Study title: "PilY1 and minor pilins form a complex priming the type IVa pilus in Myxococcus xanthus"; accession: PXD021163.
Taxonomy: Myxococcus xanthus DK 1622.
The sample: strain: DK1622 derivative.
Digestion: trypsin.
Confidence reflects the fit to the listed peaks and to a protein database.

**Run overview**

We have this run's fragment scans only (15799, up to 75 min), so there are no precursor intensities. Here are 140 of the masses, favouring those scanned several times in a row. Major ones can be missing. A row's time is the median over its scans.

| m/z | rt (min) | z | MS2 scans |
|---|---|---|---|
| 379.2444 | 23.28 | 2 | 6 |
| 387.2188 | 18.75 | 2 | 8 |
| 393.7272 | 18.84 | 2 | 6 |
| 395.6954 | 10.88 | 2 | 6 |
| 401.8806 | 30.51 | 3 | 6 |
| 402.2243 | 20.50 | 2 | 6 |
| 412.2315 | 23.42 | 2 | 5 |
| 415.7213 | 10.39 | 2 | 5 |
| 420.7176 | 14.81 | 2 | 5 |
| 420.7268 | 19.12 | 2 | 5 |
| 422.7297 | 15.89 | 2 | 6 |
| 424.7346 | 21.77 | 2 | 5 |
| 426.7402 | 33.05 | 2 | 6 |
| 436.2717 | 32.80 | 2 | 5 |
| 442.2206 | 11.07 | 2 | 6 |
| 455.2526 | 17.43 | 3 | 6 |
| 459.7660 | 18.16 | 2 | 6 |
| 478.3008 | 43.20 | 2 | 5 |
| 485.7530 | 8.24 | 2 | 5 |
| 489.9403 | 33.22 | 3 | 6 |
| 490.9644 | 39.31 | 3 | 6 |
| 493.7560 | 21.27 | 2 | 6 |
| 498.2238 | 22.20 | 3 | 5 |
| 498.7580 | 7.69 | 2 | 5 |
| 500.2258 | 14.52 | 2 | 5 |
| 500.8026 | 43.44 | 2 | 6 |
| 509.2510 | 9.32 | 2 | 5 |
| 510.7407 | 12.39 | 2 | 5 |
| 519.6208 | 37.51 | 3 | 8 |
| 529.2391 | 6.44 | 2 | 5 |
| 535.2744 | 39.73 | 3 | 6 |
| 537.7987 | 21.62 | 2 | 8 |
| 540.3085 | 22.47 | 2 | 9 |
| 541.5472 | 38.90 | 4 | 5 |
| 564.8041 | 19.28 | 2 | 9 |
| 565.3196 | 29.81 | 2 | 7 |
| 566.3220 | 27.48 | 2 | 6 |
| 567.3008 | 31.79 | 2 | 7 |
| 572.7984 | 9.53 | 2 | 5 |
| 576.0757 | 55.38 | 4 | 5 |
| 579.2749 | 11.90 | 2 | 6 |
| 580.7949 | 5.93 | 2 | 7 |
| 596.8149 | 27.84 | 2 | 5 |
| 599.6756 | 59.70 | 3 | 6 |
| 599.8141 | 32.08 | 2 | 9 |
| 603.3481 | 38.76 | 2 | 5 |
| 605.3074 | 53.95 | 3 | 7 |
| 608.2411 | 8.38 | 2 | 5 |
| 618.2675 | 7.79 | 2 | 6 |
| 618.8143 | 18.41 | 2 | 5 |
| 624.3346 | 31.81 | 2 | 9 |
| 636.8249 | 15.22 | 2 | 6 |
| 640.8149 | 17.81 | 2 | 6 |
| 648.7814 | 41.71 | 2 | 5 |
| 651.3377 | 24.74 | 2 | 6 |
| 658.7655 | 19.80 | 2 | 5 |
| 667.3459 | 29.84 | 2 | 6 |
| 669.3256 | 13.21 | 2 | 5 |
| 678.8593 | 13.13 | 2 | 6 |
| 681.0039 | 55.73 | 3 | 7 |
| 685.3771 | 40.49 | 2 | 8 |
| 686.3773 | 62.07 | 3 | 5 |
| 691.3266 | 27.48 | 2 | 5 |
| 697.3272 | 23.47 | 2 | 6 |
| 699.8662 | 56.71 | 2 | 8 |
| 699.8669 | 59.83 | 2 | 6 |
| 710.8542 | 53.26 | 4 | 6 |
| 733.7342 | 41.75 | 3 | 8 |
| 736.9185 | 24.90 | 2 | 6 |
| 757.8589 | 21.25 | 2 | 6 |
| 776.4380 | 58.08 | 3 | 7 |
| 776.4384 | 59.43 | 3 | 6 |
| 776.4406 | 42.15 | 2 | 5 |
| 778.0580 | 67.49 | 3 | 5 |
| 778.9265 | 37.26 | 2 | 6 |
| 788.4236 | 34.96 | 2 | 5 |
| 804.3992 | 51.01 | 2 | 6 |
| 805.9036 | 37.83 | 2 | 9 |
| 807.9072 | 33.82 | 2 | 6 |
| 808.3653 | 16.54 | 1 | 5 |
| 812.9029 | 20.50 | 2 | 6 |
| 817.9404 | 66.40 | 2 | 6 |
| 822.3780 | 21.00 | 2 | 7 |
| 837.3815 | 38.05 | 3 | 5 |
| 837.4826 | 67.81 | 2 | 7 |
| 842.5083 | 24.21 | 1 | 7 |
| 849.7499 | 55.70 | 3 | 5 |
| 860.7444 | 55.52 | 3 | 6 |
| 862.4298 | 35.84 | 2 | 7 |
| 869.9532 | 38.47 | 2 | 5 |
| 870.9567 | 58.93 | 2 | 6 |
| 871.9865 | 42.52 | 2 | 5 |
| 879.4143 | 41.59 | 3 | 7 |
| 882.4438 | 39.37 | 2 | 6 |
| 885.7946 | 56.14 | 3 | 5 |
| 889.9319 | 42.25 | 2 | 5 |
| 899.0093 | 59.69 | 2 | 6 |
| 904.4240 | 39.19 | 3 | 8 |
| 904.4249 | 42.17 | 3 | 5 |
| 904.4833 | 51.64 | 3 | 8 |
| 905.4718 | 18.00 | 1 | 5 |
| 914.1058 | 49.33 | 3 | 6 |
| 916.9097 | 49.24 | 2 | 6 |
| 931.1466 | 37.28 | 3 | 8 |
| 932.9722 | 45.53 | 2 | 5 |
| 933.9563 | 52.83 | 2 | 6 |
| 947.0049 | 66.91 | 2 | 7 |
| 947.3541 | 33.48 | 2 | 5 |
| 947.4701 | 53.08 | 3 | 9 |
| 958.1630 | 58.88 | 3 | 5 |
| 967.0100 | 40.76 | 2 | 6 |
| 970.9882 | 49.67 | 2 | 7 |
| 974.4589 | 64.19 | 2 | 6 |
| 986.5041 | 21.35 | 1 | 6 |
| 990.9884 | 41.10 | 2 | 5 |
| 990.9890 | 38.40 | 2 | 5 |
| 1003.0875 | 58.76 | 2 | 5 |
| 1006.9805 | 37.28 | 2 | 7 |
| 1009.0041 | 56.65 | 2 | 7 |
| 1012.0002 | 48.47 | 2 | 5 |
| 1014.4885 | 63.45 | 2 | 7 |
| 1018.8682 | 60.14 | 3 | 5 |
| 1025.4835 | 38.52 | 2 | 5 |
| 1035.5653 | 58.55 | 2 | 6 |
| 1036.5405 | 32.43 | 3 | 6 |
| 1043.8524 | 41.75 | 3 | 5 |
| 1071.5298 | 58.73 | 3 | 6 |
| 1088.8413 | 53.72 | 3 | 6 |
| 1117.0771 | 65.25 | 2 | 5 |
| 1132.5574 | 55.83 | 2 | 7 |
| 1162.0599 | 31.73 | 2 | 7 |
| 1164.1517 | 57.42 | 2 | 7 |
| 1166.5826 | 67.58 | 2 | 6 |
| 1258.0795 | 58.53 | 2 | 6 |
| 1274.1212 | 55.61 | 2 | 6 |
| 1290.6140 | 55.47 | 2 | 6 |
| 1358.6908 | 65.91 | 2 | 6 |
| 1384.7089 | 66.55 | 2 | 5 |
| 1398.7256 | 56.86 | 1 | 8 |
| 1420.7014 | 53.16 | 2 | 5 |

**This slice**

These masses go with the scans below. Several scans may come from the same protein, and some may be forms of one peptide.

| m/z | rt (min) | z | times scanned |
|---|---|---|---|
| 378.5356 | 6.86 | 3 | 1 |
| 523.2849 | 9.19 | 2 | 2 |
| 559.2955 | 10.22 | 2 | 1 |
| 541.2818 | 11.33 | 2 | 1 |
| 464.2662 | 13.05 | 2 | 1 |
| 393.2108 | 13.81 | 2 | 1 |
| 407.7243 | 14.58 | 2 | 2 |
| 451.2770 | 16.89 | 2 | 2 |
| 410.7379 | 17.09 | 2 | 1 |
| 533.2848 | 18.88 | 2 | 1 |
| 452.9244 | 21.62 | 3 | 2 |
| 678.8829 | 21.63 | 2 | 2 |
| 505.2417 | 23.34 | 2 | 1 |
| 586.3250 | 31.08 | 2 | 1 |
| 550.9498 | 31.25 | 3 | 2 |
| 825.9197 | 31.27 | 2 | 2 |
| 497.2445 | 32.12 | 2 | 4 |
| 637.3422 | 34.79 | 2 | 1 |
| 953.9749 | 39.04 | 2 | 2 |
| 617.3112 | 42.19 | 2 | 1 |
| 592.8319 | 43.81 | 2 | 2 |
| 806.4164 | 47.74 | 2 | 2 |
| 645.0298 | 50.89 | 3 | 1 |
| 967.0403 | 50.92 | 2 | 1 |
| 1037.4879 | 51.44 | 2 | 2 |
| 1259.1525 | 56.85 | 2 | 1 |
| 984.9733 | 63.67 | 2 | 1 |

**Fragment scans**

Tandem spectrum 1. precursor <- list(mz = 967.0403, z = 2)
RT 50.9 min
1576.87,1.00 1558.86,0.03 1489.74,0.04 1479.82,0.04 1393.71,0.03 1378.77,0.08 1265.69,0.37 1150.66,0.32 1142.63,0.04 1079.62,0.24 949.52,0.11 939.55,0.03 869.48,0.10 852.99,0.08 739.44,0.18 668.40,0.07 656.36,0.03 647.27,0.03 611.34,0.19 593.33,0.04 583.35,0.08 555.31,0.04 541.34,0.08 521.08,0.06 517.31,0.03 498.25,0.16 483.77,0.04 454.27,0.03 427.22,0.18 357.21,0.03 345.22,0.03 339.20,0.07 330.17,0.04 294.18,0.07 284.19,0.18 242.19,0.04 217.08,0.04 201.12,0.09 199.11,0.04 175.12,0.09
Top hit: DLKPTLDALPPAVQEAVR
Probability correct: 0.99
Alternative assignments: n/a
Peak assignments:
| m/z | ion |
|---|---|
| 175.12 | y1 |
| 345.22 | y3 |
| 869.48 | y8 |
| 483.77 | y9++ |
| 1079.62 | y10 |
| 1150.66 | y11 |
| 1265.69 | y12 |
| 1378.77 | y13 |
| 1479.82 | y14 |
| 1576.87 | y15 |
| 852.99 | y16++ |
| 357.21 | b3 |
| 454.27 | b4 |
| 555.31 | b5 |
| 668.40 | b6 |
| 1558.86 | y15-H2O |
| 339.20 | b3-H2O |
| 201.12 | a2 |
| 199.11 | PT internal |
| 242.19 | LK internal |
| 330.17 | TLD internal |
| 427.22 | PTLD internal |
| 498.25 | PTLDA internal |
| 611.34 | PTLDAL internal |

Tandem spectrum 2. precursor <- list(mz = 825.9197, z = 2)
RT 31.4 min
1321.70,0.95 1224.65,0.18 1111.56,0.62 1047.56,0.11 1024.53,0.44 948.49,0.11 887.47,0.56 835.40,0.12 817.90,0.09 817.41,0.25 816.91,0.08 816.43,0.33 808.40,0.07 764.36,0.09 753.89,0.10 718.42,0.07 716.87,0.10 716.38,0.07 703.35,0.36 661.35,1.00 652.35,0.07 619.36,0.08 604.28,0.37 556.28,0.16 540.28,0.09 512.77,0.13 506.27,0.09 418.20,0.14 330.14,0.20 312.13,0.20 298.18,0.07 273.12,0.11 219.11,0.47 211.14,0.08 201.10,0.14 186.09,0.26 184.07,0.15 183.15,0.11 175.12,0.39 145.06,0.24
Top hit: GSGQPLSHAIVWQDR
Probability correct: 0.99
Alternative assignments: n/a
Peak assignments:
| m/z | ion |
|---|---|
| 175.12 | y1 |
| 418.20 | y3 |
| 604.28 | y4 |
| 703.35 | y5 |
| 816.43 | y6 |
| 887.47 | y7 |
| 1024.53 | y8 |
| 512.77 | y8++ |
| 1111.56 | y9 |
| 556.28 | y9++ |
| 1224.65 | y10 |
| 1321.70 | y11 |
| 661.35 | y11++ |
| 753.89 | y13++ |
| 145.06 | b2 |
| 330.14 | b4 |
| 540.28 | b6 |
| 764.36 | b8 |
| 835.40 | b9 |
| 948.49 | b10 |
| 1047.56 | b11 |
| 273.12 | y2-NH3 |
| 652.35 | y11-H2O++ |
| 716.38 | y12-H2O++ |
| 716.87 | y12-NH3++ |
| 184.07 | b3-H2O |
| 312.13 | b4-H2O |
| 816.91 | p-H2O++ |
| 183.15 | PL-CO internal |
| 186.09 | GQ internal |
| 211.14 | PL internal |
| 298.18 | PLS internal |
| 506.27 | PLSHA internal |
| 619.36 | PLSHAI internal |

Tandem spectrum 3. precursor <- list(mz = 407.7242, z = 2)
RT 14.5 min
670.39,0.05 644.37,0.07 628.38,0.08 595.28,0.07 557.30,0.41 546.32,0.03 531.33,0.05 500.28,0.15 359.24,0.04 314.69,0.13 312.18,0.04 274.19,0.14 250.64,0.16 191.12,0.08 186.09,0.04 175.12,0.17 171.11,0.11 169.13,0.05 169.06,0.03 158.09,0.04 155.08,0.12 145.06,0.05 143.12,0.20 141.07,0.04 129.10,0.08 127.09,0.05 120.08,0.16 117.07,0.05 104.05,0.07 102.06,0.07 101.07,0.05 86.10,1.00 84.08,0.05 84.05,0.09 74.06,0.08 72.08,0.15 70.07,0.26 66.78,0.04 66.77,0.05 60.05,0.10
Top hit: SGLGPEVR
Probability correct: 0.98
Alternative assignments: n/a
Peak assignments:
| m/z | ion |
|---|---|
| 175.12 | y1 |
| 274.19 | y2 |
| 500.28 | y4 |
| 250.64 | y4++ |
| 557.30 | y5 |
| 670.39 | y6 |
| 145.06 | b2 |
| 158.09 | y1-NH3 |
| 60.05 | a1 |
| 117.07 | a2 |
| 127.09 | GP-CO internal |
| 143.12 | GL-CO internal |
| 155.08 | GP internal |
| 171.11 | GL internal |
| 70.07 | immonium P |
| 72.08 | immonium V |
| 84.05 | immonium E-H2O |
| 86.10 | immonium L/I |
| 102.06 | immonium E |

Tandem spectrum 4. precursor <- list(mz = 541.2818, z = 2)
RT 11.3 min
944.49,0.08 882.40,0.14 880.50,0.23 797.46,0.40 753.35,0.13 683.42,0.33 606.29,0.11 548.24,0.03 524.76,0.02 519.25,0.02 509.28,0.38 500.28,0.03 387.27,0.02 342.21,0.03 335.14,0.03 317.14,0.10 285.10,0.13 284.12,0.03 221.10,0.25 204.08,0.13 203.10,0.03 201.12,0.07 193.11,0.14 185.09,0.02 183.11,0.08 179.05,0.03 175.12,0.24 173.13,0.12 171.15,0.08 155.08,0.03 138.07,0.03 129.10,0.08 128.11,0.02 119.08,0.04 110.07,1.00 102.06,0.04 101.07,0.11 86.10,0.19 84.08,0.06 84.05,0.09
Top hit: HM[Oxidation]NPAQVLR
Probability correct: 0.99
Alternative assignments: n/a
Peak assignments:
| m/z | ion |
|---|---|
| 175.12 | y1 |
| 387.27 | y3 |
| 683.42 | y6 |
| 342.21 | y6++ |
| 797.46 | y7 |
| 944.49 | y8 |
| 285.10 | b2 |
| 284.12 | b5++ |
| 880.50 | y8-CH4SO |
| 221.10 | b2-CH4SO |
| 335.14 | b3-CH4SO |
| 509.28 | p-CH4SO++ |
| 84.05 | immonium Q-NH3 |
| 86.10 | immonium L/I |
| 101.07 | immonium Q |
| 110.07 | immonium H |

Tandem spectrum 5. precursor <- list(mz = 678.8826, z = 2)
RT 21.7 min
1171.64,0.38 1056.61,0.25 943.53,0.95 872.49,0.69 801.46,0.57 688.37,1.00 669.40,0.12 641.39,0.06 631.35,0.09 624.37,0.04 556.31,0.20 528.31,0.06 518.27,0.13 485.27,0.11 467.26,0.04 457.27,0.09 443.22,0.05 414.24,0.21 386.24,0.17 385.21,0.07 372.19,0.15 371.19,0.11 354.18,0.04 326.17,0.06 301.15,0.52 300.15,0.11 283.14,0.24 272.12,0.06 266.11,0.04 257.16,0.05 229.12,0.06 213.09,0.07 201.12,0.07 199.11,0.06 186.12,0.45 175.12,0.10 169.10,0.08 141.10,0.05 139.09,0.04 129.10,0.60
Top hit: GKDIAAIGITNQR
Probability correct: 0.99
Alternative assignments: n/a
Peak assignments:
| m/z | ion |
|---|---|
| 175.12 | y1 |
| 518.27 | y4 |
| 631.35 | y5 |
| 688.37 | y6 |
| 801.46 | y7 |
| 872.49 | y8 |
| 943.53 | y9 |
| 1056.61 | y10 |
| 1171.64 | y11 |
| 186.12 | b2 |
| 301.15 | b3 |
| 414.24 | b4 |
| 485.27 | b5 |
| 556.31 | b6 |
| 669.40 | b7 |
| 169.10 | b2-NH3 |
| 283.14 | b3-H2O |
| 467.26 | b5-H2O |
| 386.24 | a4 |
| 457.27 | a5 |
| 528.31 | a6 |
| 201.12 | DI-CO internal |
| 229.12 | DI internal |
| 300.15 | DIA internal |
| 371.19 | DIAA internal |

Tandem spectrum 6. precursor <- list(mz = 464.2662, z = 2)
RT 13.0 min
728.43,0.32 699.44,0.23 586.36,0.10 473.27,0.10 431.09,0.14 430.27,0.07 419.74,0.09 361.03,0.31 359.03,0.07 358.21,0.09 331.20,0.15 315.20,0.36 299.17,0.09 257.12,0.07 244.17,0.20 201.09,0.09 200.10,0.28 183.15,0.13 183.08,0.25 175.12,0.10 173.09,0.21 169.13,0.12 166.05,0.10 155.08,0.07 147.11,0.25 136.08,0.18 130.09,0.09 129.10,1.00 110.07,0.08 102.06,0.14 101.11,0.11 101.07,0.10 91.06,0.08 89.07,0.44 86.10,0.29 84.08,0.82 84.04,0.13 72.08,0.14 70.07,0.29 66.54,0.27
Top hit: AQGLQVSPK
Probability correct: 0.99
Alternative assignments: n/a
Peak assignments:
| m/z | ion |
|---|---|
| 147.11 | y1 |
| 244.17 | y2 |
| 331.20 | y3 |
| 430.27 | y4 |
| 728.43 | y7 |
| 200.10 | b2 |
| 257.12 | b3 |
| 129.10 | y1-H2O |
| 130.09 | y1-NH3 |
| 419.74 | y8-H2O++ |
| 183.08 | b2-NH3 |
| 299.17 | QGL internal |
| 70.07 | immonium P |
| 72.08 | immonium V |
| 84.04 | immonium Q-NH3 |
| 84.08 | immonium K-NH3 |
| 86.10 | immonium L/I |
| 101.07 | immonium Q |
| 101.11 | immonium K |
Further peaks fit a co-eluting peptide: KVIISAPAK (2+, m/z 463.81): y3 315.20, y5 473.27, y6 586.36, y7 699.44

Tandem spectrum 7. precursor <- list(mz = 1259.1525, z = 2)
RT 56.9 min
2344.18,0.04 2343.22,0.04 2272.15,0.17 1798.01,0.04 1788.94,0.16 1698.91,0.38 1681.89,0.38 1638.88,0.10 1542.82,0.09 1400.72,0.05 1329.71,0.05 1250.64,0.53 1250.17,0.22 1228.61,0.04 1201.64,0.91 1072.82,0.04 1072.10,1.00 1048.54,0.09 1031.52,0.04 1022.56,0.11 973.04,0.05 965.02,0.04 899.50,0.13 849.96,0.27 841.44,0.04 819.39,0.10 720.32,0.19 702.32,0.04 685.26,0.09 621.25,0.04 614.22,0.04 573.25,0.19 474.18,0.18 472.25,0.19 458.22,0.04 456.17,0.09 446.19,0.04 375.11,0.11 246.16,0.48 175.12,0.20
Top hit: DSGDVVFVPALAGLGAPHWRPEAR
Probability correct: 0.90
Alternative assignments: n/a
Peak assignments:
| m/z | ion |
|---|---|
| 175.12 | y1 |
| 246.16 | y2 |
| 472.25 | y4 |
| 1048.54 | y8 |
| 1698.91 | y16 |
| 849.96 | y16++ |
| 1798.01 | y17 |
| 899.50 | y17++ |
| 973.04 | y18++ |
| 1022.56 | y19++ |
| 1072.10 | y20++ |
| 1201.64 | y23++ |
| 375.11 | b4 |
| 474.18 | b5 |
| 573.25 | b6 |
| 720.32 | b7 |
| 819.39 | b8 |
| 1228.61 | b13 |
| 2272.15 | b22 |
| 2343.22 | b23 |
| 1031.52 | y8-NH3 |
| 1400.72 | y13-NH3 |
| 1681.89 | y16-NH3 |
| 841.44 | y16-NH3++ |
| 456.17 | b5-H2O |
| 702.32 | b7-H2O |
| 446.19 | a5 |
| 1250.17 | p-H2O++ |
| 1250.64 | p-NH3++ |

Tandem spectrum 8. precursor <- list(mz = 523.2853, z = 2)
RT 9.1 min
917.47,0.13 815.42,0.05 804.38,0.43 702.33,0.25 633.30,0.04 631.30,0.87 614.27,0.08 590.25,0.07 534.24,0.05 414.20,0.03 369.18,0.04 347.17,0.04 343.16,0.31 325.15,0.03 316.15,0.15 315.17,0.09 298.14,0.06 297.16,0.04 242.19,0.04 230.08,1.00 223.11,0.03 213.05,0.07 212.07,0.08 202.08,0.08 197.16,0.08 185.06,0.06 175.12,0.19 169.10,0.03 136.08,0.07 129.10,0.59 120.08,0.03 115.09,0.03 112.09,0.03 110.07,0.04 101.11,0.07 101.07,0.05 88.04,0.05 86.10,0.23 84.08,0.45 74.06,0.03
Top hit: KITINEGDR
Probability correct: 0.99
Alternative assignments: n/a
Peak assignments:
| m/z | ion |
|---|---|
| 175.12 | y1 |
| 347.17 | y3 |
| 590.25 | y5 |
| 804.38 | y7 |
| 917.47 | y8 |
| 242.19 | b2 |
| 101.11 | a1 |
| 74.06 | immonium T |
| 84.08 | immonium K-NH3 |
| 86.10 | immonium L/I |
| 88.04 | immonium D |
| 112.09 | immonium R-NH3 |
Further peaks fit a co-eluting peptide: DNLAPAQC[Carbamidomethyl]R (2+, m/z 522.75): b2 230.08, b3 343.16, b4 414.20, y4 534.24, y5 631.30, y6 702.33, y7 815.42

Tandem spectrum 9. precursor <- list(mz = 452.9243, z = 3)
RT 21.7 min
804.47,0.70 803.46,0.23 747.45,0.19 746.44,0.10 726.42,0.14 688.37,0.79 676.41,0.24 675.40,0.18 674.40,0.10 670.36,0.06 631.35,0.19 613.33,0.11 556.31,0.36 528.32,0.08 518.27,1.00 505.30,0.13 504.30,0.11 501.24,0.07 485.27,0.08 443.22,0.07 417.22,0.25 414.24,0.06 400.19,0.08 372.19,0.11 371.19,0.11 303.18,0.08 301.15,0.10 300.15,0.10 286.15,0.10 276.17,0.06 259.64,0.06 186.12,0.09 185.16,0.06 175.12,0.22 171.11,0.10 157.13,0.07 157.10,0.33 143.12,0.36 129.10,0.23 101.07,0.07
Same neutral mass as scan 5, at another charge and at about the same time. The peaks in common include scan 5's b3, b4, b5, b6, y1, y4, y5 and y6.
Top hit: GKDIAAIGITNQR
Probability correct: 0.99
Alternative assignments: n/a
Peak assignments:
| m/z | ion |
|---|---|
| 175.12 | y1 |
| 303.18 | y2 |
| 417.22 | y3 |
| 518.27 | y4 |
| 259.64 | y4++ |
| 631.35 | y5 |
| 688.37 | y6 |
| 186.12 | b2 |
| 301.15 | b3 |
| 414.24 | b4 |
| 485.27 | b5 |
| 556.31 | b6 |
| 726.42 | b8 |
| 286.15 | y2-NH3 |
| 400.19 | y3-NH3 |
| 501.24 | y4-NH3 |
| 670.36 | y6-H2O |
| 143.12 | IG-CO internal |
| 171.11 | IG internal |
| 300.15 | DIA internal |
| 371.19 | DIAA internal |
| 101.07 | immonium Q |

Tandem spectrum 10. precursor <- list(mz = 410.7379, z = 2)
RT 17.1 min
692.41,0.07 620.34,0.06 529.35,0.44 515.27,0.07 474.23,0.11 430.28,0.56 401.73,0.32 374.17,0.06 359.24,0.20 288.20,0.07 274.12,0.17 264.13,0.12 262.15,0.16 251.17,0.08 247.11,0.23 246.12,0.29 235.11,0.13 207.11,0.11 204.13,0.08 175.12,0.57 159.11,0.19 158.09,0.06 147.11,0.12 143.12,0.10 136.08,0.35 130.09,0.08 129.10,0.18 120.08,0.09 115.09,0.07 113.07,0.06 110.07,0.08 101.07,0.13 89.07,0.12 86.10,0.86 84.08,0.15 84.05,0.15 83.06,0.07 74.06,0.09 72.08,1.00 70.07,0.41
Top hit: QYVAAIR
Probability correct: 0.99
Alternative assignments: n/a
Peak assignments:
| m/z | ion |
|---|---|
| 175.12 | y1 |
| 288.20 | y2 |
| 359.24 | y3 |
| 430.28 | y4 |
| 529.35 | y5 |
| 692.41 | y6 |
| 158.09 | y1-NH3 |
| 274.12 | b2-H2O |
| 374.17 | b3-NH3 |
| 101.07 | a1 |
| 264.13 | a2 |
| 401.73 | p-H2O++ |
| 72.08 | immonium V |
| 84.05 | immonium Q-NH3 |
| 86.10 | immonium L/I |
| 136.08 | immonium Y |

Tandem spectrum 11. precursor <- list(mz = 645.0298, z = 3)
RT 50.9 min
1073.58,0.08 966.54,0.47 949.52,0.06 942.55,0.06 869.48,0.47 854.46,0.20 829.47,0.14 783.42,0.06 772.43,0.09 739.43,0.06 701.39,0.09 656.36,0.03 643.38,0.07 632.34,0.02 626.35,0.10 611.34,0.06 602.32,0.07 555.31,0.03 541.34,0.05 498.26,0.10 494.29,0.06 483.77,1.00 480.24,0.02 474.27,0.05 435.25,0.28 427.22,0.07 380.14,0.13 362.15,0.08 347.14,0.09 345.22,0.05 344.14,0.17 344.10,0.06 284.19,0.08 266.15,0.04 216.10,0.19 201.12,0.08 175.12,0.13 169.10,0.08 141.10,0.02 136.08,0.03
The same neutral mass as scan 1, in a different charge state and at about the same time. Shared peaks include scan 1's b5, y1, y3, y8 and y9++.
Top hit: DLKPTLDALPPAVQEAVR
Probability correct: 0.99
Alternative assignments: n/a
Peak assignments:
| m/z | ion |
|---|---|
| 175.12 | y1 |
| 345.22 | y3 |
| 474.27 | y4 |
| 602.32 | y5 |
| 701.39 | y6 |
| 772.43 | y7 |
| 869.48 | y8 |
| 435.25 | y8++ |
| 966.54 | y9 |
| 483.77 | y9++ |
| 555.31 | b5 |
| 783.42 | b7 |
| 854.46 | b8 |
| 201.12 | a2 |
| 141.10 | PA-CO internal |
| 169.10 | PA internal |
| 266.15 | PPA internal |
| 427.22 | PTLD internal |
| 498.26 | PTLDA internal |
| 611.34 | PTLDAL internal |

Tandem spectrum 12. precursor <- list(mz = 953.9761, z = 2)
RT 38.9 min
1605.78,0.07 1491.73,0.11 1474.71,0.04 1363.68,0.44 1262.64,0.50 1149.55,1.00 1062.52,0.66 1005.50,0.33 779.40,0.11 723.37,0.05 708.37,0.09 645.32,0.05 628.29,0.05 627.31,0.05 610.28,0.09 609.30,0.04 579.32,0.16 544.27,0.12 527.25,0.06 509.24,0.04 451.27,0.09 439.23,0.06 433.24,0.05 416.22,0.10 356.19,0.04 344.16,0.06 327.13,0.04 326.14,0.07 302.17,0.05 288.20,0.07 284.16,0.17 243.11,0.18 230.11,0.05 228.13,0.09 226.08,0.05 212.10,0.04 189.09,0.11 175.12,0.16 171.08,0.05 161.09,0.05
Top hit: TSLNQTLSGPEAEQYLR
Probability correct: 0.99
Alternative assignments: n/a
Peak assignments:
| m/z | ion |
|---|---|
| 175.12 | y1 |
| 288.20 | y2 |
| 451.27 | y3 |
| 579.32 | y4 |
| 708.37 | y5 |
| 779.40 | y6 |
| 1005.50 | y8 |
| 1062.52 | y9 |
| 1149.55 | y10 |
| 1262.64 | y11 |
| 1363.68 | y12 |
| 1491.73 | y13 |
| 1605.78 | y14 |
| 189.09 | b2 |
| 302.17 | b3 |
| 416.22 | b4 |
| 544.27 | b5 |
| 645.32 | b6 |
| 1474.71 | y13-NH3 |
| 171.08 | b2-H2O |
| 284.16 | b3-H2O |
| 527.25 | b5-NH3 |
| 627.31 | b6-H2O |
| 628.29 | b6-NH3 |
| 161.09 | a2 |
| 212.10 | QT-H2O internal |
| 228.13 | LN internal |
| 230.11 | QT internal |
| 243.11 | NQ internal |
| 326.14 | NQT-H2O internal |
| 344.16 | NQT internal |
| 356.19 | LNQ internal |

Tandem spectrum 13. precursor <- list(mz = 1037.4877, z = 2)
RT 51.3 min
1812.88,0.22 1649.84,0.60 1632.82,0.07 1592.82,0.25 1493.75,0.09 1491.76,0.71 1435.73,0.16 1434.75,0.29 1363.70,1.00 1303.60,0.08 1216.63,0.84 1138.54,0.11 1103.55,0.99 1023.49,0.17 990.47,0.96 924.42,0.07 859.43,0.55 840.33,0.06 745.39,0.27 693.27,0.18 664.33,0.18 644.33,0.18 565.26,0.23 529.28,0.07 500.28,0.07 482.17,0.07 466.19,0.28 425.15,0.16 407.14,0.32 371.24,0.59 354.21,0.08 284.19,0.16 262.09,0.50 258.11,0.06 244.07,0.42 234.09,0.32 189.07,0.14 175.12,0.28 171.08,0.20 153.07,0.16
Top hit: C[Carbamidomethyl]TYGTGAFLLMNTGSEPVR
Probability correct: 0.99
Alternative assignments: n/a
Peak assignments:
| m/z | ion |
|---|---|
| 175.12 | y1 |
| 371.24 | y3 |
| 500.28 | y4 |
| 644.33 | y6 |
| 745.39 | y7 |
| 859.43 | y8 |
| 990.47 | y9 |
| 1103.55 | y10 |
| 1216.63 | y11 |
| 1363.70 | y12 |
| 1434.75 | y13 |
| 1491.76 | y14 |
| 1592.82 | y15 |
| 1649.84 | y16 |
| 1812.88 | y17 |
| 262.09 | b2 |
| 425.15 | b3 |
| 482.17 | b4 |
| 354.21 | y3-NH3 |
| 1632.82 | y16-NH3 |
| 244.07 | b2-H2O |
| 407.14 | b3-H2O |
| 693.27 | b7-H2O |
| 840.33 | b8-H2O |
| 234.09 | a2 |

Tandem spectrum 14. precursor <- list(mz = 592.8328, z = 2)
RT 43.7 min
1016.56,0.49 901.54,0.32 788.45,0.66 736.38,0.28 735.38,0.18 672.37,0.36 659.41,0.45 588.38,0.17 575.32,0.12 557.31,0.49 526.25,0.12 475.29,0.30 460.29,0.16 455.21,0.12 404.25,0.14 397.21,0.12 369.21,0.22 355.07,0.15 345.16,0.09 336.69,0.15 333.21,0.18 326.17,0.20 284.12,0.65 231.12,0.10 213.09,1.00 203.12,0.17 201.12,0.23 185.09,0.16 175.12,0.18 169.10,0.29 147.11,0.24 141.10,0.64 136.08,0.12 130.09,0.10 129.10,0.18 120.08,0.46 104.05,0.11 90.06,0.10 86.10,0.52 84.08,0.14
Top hit: APDIEALAASVK
Probability correct: 0.90
Alternative assignments: n/a
Peak assignments:
| m/z | ion |
|---|---|
| 147.11 | y1 |
| 333.21 | y3 |
| 404.25 | y4 |
| 475.29 | y5 |
| 659.41 | y7 |
| 788.45 | y8 |
| 901.54 | y9 |
| 1016.56 | y10 |
| 557.31 | y11++ |
| 169.10 | b2 |
| 284.12 | b3 |
| 397.21 | b4 |
| 526.25 | b5 |
| 129.10 | y1-H2O |
| 130.09 | y1-NH3 |
| 141.10 | a2 |
| 369.21 | a4 |
| 185.09 | PD-CO internal |
| 213.09 | PD internal |
| 326.17 | PDI internal |
| 455.21 | PDIE internal |
| 84.08 | immonium K-NH3 |
| 86.10 | immonium L/I |

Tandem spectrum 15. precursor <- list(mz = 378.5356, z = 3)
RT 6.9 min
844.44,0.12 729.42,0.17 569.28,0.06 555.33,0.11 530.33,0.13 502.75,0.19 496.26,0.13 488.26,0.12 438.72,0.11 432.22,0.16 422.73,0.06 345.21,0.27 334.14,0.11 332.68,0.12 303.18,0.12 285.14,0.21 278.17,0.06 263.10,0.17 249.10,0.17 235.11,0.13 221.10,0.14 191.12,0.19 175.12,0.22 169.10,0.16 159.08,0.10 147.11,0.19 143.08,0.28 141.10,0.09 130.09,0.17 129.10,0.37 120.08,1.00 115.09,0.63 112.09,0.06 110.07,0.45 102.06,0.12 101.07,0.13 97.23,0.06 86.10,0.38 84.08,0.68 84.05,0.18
Top hit: AAFDAQGKPTK
Probability correct: 0.99
Alternative assignments: n/a
Peak assignments:
| m/z | ion |
|---|---|
| 147.11 | y1 |
| 345.21 | y3 |
| 530.33 | y5 |
| 729.42 | y7 |
| 844.44 | y8 |
| 422.73 | y8++ |
| 496.26 | y9++ |
| 143.08 | b2 |
| 129.10 | y1-H2O |
| 130.09 | y1-NH3 |
| 115.09 | a2 |
| 334.14 | AFD internal |
| 84.05 | immonium Q-NH3 |
| 84.08 | immonium K-NH3 |
| 101.07 | immonium Q |
| 120.08 | immonium F |

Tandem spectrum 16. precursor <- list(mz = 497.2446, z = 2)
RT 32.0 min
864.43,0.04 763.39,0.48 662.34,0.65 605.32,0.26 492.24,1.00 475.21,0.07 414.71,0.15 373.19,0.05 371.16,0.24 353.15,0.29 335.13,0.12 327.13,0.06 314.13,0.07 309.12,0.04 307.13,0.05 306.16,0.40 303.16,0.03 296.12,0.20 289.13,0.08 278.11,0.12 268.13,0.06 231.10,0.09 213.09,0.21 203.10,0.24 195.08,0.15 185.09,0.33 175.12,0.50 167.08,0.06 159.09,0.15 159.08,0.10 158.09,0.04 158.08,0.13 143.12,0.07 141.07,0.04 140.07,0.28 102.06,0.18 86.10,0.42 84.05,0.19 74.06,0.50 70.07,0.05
Top hit: ETTGLWMR
Probability correct: 0.99
Alternative assignments: n/a
Peak assignments:
| m/z | ion |
|---|---|
| 175.12 | y1 |
| 306.16 | y2 |
| 492.24 | y3 |
| 605.32 | y4 |
| 303.16 | y4++ |
| 662.34 | y5 |
| 763.39 | y6 |
| 864.43 | y7 |
| 231.10 | b2 |
| 158.09 | y1-NH3 |
| 289.13 | y2-NH3 |
| 475.21 | y3-NH3 |
| 373.19 | y6-H2O++ |
| 213.09 | b2-H2O |
| 314.13 | b3-H2O |
| 371.16 | b4-H2O |
| 102.06 | a1 |
| 203.10 | a2 |
| 141.07 | TG-H2O internal |
| 159.08 | TG internal |
| 74.06 | immonium T |
| 84.05 | immonium E-H2O |
| 86.10 | immonium L/I |
| 159.09 | immonium W |

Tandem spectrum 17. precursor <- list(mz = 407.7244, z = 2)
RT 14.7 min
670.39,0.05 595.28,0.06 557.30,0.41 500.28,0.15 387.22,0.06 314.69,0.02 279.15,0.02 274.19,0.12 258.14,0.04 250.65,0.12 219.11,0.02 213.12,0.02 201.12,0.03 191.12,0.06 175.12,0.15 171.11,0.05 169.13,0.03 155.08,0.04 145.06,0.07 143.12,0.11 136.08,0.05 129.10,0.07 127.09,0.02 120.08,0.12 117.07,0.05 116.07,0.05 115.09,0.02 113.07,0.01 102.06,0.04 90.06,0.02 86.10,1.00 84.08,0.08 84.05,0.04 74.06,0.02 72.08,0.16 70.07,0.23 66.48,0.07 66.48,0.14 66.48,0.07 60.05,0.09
The same precursor as scan 3 and at about the same time. The peaks in common include that scan's b2, y1, y2, y4, y4++, y5 and y6.
Top hit: SGLGPEVR
Probability correct: 0.95
Alternative assignments: n/a
Peak assignments:
| m/z | ion |
|---|---|
| 175.12 | y1 |
| 274.19 | y2 |
| 500.28 | y4 |
| 250.65 | y4++ |
| 557.30 | y5 |
| 279.15 | y5++ |
| 670.39 | y6 |
| 145.06 | b2 |
| 258.14 | b3 |
| 60.05 | a1 |
| 117.07 | a2 |
| 127.09 | GP-CO internal |
| 143.12 | GL-CO internal |
| 155.08 | GP internal |
| 171.11 | GL internal |
| 70.07 | immonium P |
| 72.08 | immonium V |
| 84.05 | immonium E-H2O |
| 86.10 | immonium L/I |
| 102.06 | immonium E |

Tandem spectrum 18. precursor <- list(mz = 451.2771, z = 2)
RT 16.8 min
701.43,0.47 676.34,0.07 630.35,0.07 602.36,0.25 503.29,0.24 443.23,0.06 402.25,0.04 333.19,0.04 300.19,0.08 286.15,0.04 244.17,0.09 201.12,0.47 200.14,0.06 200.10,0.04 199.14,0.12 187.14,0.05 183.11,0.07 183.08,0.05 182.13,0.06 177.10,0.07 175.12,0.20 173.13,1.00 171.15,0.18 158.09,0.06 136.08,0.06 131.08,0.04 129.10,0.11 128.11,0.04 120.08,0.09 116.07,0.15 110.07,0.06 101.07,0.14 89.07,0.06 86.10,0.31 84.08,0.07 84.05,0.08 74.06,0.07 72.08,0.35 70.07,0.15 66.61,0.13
Top hit: TVVVTVQR
Probability correct: 0.99
Alternative assignments: n/a
Peak assignments:
| m/z | ion |
|---|---|
| 175.12 | y1 |
| 402.25 | y3 |
| 503.29 | y4 |
| 602.36 | y5 |
| 701.43 | y6 |
| 201.12 | b2 |
| 300.19 | b3 |
| 158.09 | y1-NH3 |
| 286.15 | y2-NH3 |
| 183.11 | b2-H2O |
| 74.06 | a1 |
| 173.13 | a2 |
| 171.15 | VV-CO internal |
| 199.14 | VV internal |
| 72.08 | immonium V |
| 84.05 | immonium Q-NH3 |
| 101.07 | immonium Q |

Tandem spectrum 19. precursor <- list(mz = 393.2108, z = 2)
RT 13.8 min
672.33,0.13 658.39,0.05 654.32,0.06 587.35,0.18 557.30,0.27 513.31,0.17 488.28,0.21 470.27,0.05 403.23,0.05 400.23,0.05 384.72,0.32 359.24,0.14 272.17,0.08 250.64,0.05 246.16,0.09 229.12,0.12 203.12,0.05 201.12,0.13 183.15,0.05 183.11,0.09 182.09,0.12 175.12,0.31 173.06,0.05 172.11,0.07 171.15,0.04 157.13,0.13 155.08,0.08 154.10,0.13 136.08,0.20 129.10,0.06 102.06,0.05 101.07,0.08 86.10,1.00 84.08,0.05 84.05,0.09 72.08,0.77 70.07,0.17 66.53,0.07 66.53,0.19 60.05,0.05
Top hit: LDGPIDR
Probability correct: 0.98
Alternative assignments: n/a
Peak assignments:
| m/z | ion |
|---|---|
| 175.12 | y1 |
| 403.23 | y3 |
| 250.64 | y4++ |
| 557.30 | y5 |
| 672.33 | y6 |
| 229.12 | b2 |
| 654.32 | y6-H2O |
| 201.12 | a2 |
| 70.07 | immonium P |
| 86.10 | immonium L/I |

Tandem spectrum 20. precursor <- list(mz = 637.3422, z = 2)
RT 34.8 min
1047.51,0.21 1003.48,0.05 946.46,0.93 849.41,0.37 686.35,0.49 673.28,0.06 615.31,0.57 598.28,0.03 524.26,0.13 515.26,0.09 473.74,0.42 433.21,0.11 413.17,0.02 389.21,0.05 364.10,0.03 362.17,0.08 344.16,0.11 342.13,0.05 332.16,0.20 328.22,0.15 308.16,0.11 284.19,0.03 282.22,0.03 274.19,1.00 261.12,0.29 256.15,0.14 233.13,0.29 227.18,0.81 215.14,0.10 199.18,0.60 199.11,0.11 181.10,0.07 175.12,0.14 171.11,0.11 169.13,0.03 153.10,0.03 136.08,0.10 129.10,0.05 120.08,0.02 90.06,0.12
Top hit: LLTPYAPEDVR
Probability correct: 0.99
Alternative assignments: n/a
Peak assignments:
| m/z | ion |
|---|---|
| 175.12 | y1 |
| 274.19 | y2 |
| 389.21 | y3 |
| 615.31 | y5 |
| 308.16 | y5++ |
| 686.35 | y6 |
| 849.41 | y7 |
| 946.46 | y8 |
| 473.74 | y8++ |
| 1047.51 | y9 |
| 524.26 | y9++ |
| 227.18 | b2 |
| 328.22 | b3 |
| 598.28 | y5-NH3 |
| 515.26 | y9-H2O++ |
| 199.18 | a2 |
| 171.11 | TP-CO internal |
| 181.10 | TP-H2O internal |
| 199.11 | TP internal |
| 215.14 | LT internal |
| 233.13 | PY-CO internal |
| 261.12 | PY internal |
| 332.16 | PYA internal |
| 342.13 | PED internal |
| 344.16 | TPY-H2O internal |
| 362.17 | TPY internal |
| 413.17 | APED internal |
| 433.21 | TPYA internal |
| 673.28 | PYAPED internal |
| 136.08 | immonium Y |

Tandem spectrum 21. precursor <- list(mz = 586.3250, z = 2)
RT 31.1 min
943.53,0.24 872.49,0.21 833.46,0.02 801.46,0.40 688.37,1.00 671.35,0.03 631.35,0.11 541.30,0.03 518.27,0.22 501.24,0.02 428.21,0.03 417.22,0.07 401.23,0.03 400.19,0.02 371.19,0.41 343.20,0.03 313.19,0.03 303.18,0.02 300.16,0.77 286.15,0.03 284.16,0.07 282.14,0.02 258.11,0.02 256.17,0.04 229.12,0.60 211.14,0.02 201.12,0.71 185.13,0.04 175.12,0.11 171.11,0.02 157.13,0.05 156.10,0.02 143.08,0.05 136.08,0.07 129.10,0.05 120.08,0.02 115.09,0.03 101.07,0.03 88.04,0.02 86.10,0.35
Compared with scan 5, this peptide measures about 185.12 Da lighter. Shared peaks include scan 5's y1, y4, y5, y6, y7, y8 and y9. Shifted by that mass: that scan's b4 to 229.12 (b2 here), b5 to 300.16 (b3 here), b6 to 371.19 (b4 here).
Top hit: DIAAIGITNQR
Probability correct: 0.99
Alternative assignments: n/a
Peak assignments:
| m/z | ion |
|---|---|
| 175.12 | y1 |
| 303.18 | y2 |
| 417.22 | y3 |
| 518.27 | y4 |
| 631.35 | y5 |
| 688.37 | y6 |
| 801.46 | y7 |
| 401.23 | y7++ |
| 872.49 | y8 |
| 943.53 | y9 |
| 229.12 | b2 |
| 300.16 | b3 |
| 371.19 | b4 |
| 541.30 | b6 |
| 286.15 | y2-NH3 |
| 400.19 | y3-NH3 |
| 501.24 | y4-NH3 |
| 671.35 | y6-NH3 |
| 282.14 | b3-H2O |
| 88.04 | a1 |
| 201.12 | a2 |
| 343.20 | a4 |
| 115.09 | AA-CO internal |
| 143.08 | AA internal |
| 157.13 | IA-CO internal |
| 171.11 | IG internal |
| 185.13 | IA internal |
| 256.17 | IAA internal |
| 313.19 | AAIG internal |
| 86.10 | immonium L/I |
| 101.07 | immonium Q |

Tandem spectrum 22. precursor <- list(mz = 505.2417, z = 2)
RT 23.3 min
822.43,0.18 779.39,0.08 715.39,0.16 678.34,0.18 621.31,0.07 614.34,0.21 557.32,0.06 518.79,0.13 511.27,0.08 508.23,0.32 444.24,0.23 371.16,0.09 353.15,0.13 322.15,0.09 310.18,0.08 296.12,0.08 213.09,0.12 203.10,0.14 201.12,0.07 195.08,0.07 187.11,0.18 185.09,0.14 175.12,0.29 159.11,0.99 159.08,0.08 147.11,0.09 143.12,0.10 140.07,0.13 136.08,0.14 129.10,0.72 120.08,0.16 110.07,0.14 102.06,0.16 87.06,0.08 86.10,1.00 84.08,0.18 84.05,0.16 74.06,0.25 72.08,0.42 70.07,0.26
Compared with scan 16, the neutral mass is about 15.99 Da heavier. Shared peaks include that scan's y1. Moved by the same mass: that scan's y2 to 322.15, y3 to 508.23, y4 to 621.31, y5 to 678.34, y6 to 779.39.
Top hit: ETTGLWM[Oxidation]R
Probability correct: 0.99
Alternative assignments: n/a
Peak assignments:
| m/z | ion |
|---|---|
| 175.12 | y1 |
| 322.15 | y2 |
| 508.23 | y3 |
| 621.31 | y4 |
| 678.34 | y5 |
| 779.39 | y6 |
| 444.24 | y3-CH4SO |
| 557.32 | y4-CH4SO |
| 614.34 | y5-CH4SO |
| 715.39 | y6-CH4SO |
| 213.09 | b2-H2O |
| 371.16 | b4-H2O |
| 102.06 | a1 |
| 203.10 | a2 |
| 74.06 | immonium T |
| 84.05 | immonium E-H2O |
| 86.10 | immonium L/I |

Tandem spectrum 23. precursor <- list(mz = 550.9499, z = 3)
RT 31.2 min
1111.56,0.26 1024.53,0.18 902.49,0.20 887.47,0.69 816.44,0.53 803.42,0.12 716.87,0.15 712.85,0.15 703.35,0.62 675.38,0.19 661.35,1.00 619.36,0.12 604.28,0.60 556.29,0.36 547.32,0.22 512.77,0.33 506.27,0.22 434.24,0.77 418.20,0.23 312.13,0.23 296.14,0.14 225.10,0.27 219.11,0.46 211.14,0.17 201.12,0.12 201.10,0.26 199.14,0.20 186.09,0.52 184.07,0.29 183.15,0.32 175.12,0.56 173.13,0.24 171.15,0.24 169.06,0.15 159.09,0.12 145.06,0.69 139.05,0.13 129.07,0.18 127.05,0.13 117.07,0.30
The same neutral mass as scan 2, in a different charge state and at about the same time. Shared peaks include scan 2's y5, y6, y7, y8, y8++, y9, y9++ and y11++.
Top hit: GSGQPLSHAIVWQDR
Probability correct: 0.99
Alternative assignments: n/a
Peak assignments:
| m/z | ion |
|---|---|
| 175.12 | y1 |
| 418.20 | y3 |
| 604.28 | y4 |
| 703.35 | y5 |
| 816.44 | y6 |
| 887.47 | y7 |
| 1024.53 | y8 |
| 512.77 | y8++ |
| 1111.56 | y9 |
| 556.29 | y9++ |
| 661.35 | y11++ |
| 145.06 | b2 |
| 716.87 | y12-NH3++ |
| 127.05 | b2-H2O |
| 184.07 | b3-H2O |
| 312.13 | b4-H2O |
| 117.07 | a2 |
| 173.13 | LS-CO internal |
| 183.15 | PL-CO internal |
| 186.09 | GQ internal |
| 201.12 | LS internal |
| 211.14 | PL internal |
| 225.10 | SH internal |
| 296.14 | SHA internal |
| 506.27 | PLSHA internal |
| 619.36 | PLSHAI internal |
| 159.09 | immonium W |

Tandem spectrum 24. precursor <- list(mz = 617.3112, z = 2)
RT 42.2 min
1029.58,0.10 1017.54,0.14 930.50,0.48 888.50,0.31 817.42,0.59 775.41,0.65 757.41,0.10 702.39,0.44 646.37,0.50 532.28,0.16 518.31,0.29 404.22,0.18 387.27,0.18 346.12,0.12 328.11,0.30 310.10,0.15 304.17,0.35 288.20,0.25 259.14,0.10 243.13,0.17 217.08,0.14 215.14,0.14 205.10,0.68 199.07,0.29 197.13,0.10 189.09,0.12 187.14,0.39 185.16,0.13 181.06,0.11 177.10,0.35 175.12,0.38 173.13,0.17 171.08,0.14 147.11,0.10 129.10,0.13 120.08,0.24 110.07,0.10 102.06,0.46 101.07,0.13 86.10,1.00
Top hit: ESELEQMVLR
Probability correct: 0.99
Alternative assignments: n/a
Peak assignments:
| m/z | ion |
|---|---|
| 175.12 | y1 |
| 288.20 | y2 |
| 387.27 | y3 |
| 518.31 | y4 |
| 646.37 | y5 |
| 775.41 | y6 |
| 888.50 | y7 |
| 1017.54 | y8 |
| 217.08 | b2 |
| 346.12 | b3 |
| 757.41 | y6-H2O |
| 199.07 | b2-H2O |
| 328.11 | b3-H2O |
| 102.06 | a1 |
| 189.09 | a2 |
| 215.14 | EL-CO internal |
| 243.13 | EL internal |
| 86.10 | immonium L/I |
| 101.07 | immonium Q |

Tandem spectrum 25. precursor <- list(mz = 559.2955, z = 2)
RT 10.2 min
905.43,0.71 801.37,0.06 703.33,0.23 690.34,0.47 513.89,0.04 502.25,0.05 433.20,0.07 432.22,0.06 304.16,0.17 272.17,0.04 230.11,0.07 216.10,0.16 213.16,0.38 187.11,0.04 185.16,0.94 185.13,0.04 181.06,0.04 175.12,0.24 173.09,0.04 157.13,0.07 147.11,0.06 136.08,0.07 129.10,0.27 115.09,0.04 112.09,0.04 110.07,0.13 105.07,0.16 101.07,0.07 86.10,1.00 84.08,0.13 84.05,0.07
Top hit: LVSQGTVEER
Probability correct: 0.99
Alternative assignments: n/a
Peak assignments:
| m/z | ion |
|---|---|
| 175.12 | y1 |
| 304.16 | y2 |
| 433.20 | y3 |
| 690.34 | y6 |
| 905.43 | y8 |
| 213.16 | b2 |
| 801.37 | y7-NH3 |
| 185.16 | a2 |
| 187.11 | VS internal |
| 216.10 | SQ internal |
| 84.05 | immonium E-H2O |
| 86.10 | immonium L/I |
| 101.07 | immonium Q |
| 112.09 | immonium R-NH3 |

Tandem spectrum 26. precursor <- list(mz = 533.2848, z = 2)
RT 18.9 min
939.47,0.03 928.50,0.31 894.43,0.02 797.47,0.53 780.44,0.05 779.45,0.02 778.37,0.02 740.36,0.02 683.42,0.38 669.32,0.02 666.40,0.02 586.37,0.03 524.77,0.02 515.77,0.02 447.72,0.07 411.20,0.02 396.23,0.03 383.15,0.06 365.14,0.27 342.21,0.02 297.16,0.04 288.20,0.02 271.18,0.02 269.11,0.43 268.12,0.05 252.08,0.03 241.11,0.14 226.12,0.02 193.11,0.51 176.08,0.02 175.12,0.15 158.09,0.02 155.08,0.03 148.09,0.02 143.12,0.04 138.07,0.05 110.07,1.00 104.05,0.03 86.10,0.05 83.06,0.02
Compared with scan 4, this peptide measures about 15.99 Da lighter. Shared peaks include scan 4's y1, y6, y6++ and y7. Shifted by that mass: scan 4's b2 to 269.11, y8 to 928.50.
Top hit: HMNPAQVLR
Probability correct: 0.99
Alternative assignments: n/a
Peak assignments:
| m/z | ion |
|---|---|
| 175.12 | y1 |
| 288.20 | y2 |
| 586.37 | y5 |
| 683.42 | y6 |
| 342.21 | y6++ |
| 797.47 | y7 |
| 928.50 | y8 |
| 269.11 | b2 |
| 383.15 | b3 |
| 778.37 | b7 |
| 158.09 | y1-NH3 |
| 271.18 | y2-NH3 |
| 666.40 | y6-NH3 |
| 780.44 | y7-NH3 |
| 365.14 | b3-H2O |
| 241.11 | a2 |
| 524.77 | p-NH3++ |
| 297.16 | PAQ internal |
| 396.23 | PAQV internal |
| 411.20 | NPAQ internal |
| 86.10 | immonium L/I |
| 104.05 | immonium M |
| 110.07 | immonium H |

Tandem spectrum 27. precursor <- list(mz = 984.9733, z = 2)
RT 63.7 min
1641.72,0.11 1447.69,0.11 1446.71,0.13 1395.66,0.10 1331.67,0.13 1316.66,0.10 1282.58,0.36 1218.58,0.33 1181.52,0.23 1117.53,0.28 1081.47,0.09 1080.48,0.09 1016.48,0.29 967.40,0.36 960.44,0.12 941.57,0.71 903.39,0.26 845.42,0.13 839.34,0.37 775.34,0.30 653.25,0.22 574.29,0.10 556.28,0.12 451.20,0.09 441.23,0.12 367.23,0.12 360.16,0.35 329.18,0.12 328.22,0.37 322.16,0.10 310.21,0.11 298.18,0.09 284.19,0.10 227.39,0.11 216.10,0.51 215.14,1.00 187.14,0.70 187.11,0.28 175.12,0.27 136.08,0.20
Top hit: TLLMDLTTLQWSDEM[Oxidation]R
Probability correct: 0.99
Alternative assignments: n/a
Peak assignments:
| m/z | ion |
|---|---|
| 175.12 | y1 |
| 322.16 | y2 |
| 451.20 | y3 |
| 653.25 | y5 |
| 839.34 | y6 |
| 967.40 | y7 |
| 1080.48 | y8 |
| 1181.52 | y9 |
| 1282.58 | y10 |
| 1395.66 | y11 |
| 1641.72 | y13 |
| 215.14 | b2 |
| 328.22 | b3 |
| 574.29 | b5 |
| 775.34 | y6-CH4SO |
| 903.39 | y7-CH4SO |
| 1016.48 | y8-CH4SO |
| 1117.53 | y9-CH4SO |
| 1218.58 | y10-CH4SO |
| 310.21 | b3-H2O |
| 556.28 | b5-H2O |
| 187.14 | a2 |
| 360.16 | LMD internal |

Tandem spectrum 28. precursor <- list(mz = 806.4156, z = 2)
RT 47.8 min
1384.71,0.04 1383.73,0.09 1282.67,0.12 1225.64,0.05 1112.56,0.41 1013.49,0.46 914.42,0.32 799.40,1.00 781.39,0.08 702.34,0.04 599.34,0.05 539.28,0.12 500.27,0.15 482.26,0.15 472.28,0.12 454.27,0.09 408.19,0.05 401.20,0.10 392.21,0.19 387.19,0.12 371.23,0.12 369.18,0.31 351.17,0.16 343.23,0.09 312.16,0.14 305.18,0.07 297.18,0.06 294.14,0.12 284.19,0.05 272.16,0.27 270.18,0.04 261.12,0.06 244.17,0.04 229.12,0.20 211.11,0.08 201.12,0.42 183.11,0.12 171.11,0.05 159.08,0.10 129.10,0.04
Top hit: EVTGLVVDPYFSGTK
Probability correct: 0.99
Alternative assignments: n/a
Peak assignments:
| m/z | ion |
|---|---|
| 305.18 | y3 |
| 392.21 | y4 |
| 539.28 | y5 |
| 702.34 | y6 |
| 799.40 | y7 |
| 914.42 | y8 |
| 1013.49 | y9 |
| 1112.56 | y10 |
| 1225.64 | y11 |
| 1282.67 | y12 |
| 1383.73 | y13 |
| 229.12 | b2 |
| 387.19 | b4 |
| 500.27 | b5 |
| 599.34 | b6 |
| 129.10 | y1-H2O |
| 781.39 | y7-H2O |
| 211.11 | b2-H2O |
| 312.16 | b3-H2O |
| 369.18 | b4-H2O |
| 482.26 | b5-H2O |
| 201.12 | a2 |
| 472.28 | a5 |
| 159.08 | TG internal |
| 171.11 | GL internal |
| 261.12 | PY internal |
| 270.18 | GLV internal |
| 272.16 | TGL internal |
| 371.23 | VTGL internal |
| 408.19 | PYF internal |

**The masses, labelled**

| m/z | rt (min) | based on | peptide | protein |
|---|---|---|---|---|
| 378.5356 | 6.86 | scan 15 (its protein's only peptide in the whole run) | AAFDAQGKPTK | glyS (rests on one peptide) |
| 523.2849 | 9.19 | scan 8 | KITINEGDR | rpsQ |
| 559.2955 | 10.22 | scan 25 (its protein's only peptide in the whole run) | LVSQGTVEER | SNF2/helicase domain protein (Q1D8F3) (rests on one peptide) |
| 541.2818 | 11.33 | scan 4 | HM[Oxidation]NPAQVLR | hppA |
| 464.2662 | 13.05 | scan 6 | AQGLQVSPK | Dipeptidyl-peptidase (Q1D9F6) |
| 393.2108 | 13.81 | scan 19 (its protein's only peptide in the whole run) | LDGPIDR | Serine/threonine protein kinase (Q1CW41) (rests on one peptide) |
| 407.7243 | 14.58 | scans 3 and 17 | SGLGPEVR | hppA |
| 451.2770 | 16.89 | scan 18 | TVVVTVQR | rpsQ |
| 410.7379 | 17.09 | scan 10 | QYVAAIR | k2ap1 |
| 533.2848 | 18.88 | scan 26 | HMNPAQVLR | hppA |
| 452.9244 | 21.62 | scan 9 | GKDIAAIGITNQR | glpK |
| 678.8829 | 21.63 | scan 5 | GKDIAAIGITNQR | glpK |
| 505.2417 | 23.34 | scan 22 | ETTGLWM[Oxidation]R | glpK |
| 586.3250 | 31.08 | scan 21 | DIAAIGITNQR | glpK |
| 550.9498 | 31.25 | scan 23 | GSGQPLSHAIVWQDR | glpK |
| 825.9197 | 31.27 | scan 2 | GSGQPLSHAIVWQDR | glpK |
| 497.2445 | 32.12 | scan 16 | ETTGLWMR | glpK |
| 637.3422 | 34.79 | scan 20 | LLTPYAPEDVR | Lipoprotein (Q1D638) |
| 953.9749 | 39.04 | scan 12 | TSLNQTLSGPEAEQYLR | Lipoprotein (Q1D638) |
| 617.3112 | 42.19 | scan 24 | ESELEQMVLR | Lipoprotein (Q1D9C9) |
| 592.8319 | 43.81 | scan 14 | APDIEALAASVK | glpK |
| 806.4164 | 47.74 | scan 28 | EVTGLVVDPYFSGTK | glpK |
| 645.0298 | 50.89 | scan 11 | DLKPTLDALPPAVQEAVR | Lipoprotein (Q1D638) |
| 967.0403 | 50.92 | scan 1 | DLKPTLDALPPAVQEAVR | Lipoprotein (Q1D638) |
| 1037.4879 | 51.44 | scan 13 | C[Carbamidomethyl]TYGTGAFLLMNTGSEPVR | glpK |
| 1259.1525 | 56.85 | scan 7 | DSGDVVFVPALAGLGAPHWRPEAR | glpK |
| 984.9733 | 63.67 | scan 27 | TLLMDLTTLQWSDEM[Oxidation]R | glpK |

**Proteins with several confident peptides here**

- Scans 1, 11, 12 and 20: 3 peptides of Lipoprotein (MXAN_3698, Q1D638). These scans cover residues 33-49, 65-75 and 167-184 of its 248 residues.
- Scans 2, 5, 7, 9, 13, 14, 16, 21, 22, 23, 27 and 28: 9 peptides of Glycerol kinase (glpK, Q1CXI5). These scans cover residues 72-107, 127-141, 190-205, 264-282 and 329-364 of its 496 residues.
- Scans 3, 4, 17 and 26: 2 peptides of Putative K(+)-stimulated pyrophosphate-energized sodium pump (hppA, Q1DBQ0). These scans cover residues 300-308 and 445-452 of its 692 residues.
- Scans 8 and 18: 2 peptides of Small ribosomal subunit protein uS17 (rpsQ, Q1D766). These scans cover residues 37-44 and 73-81 of its 108 residues.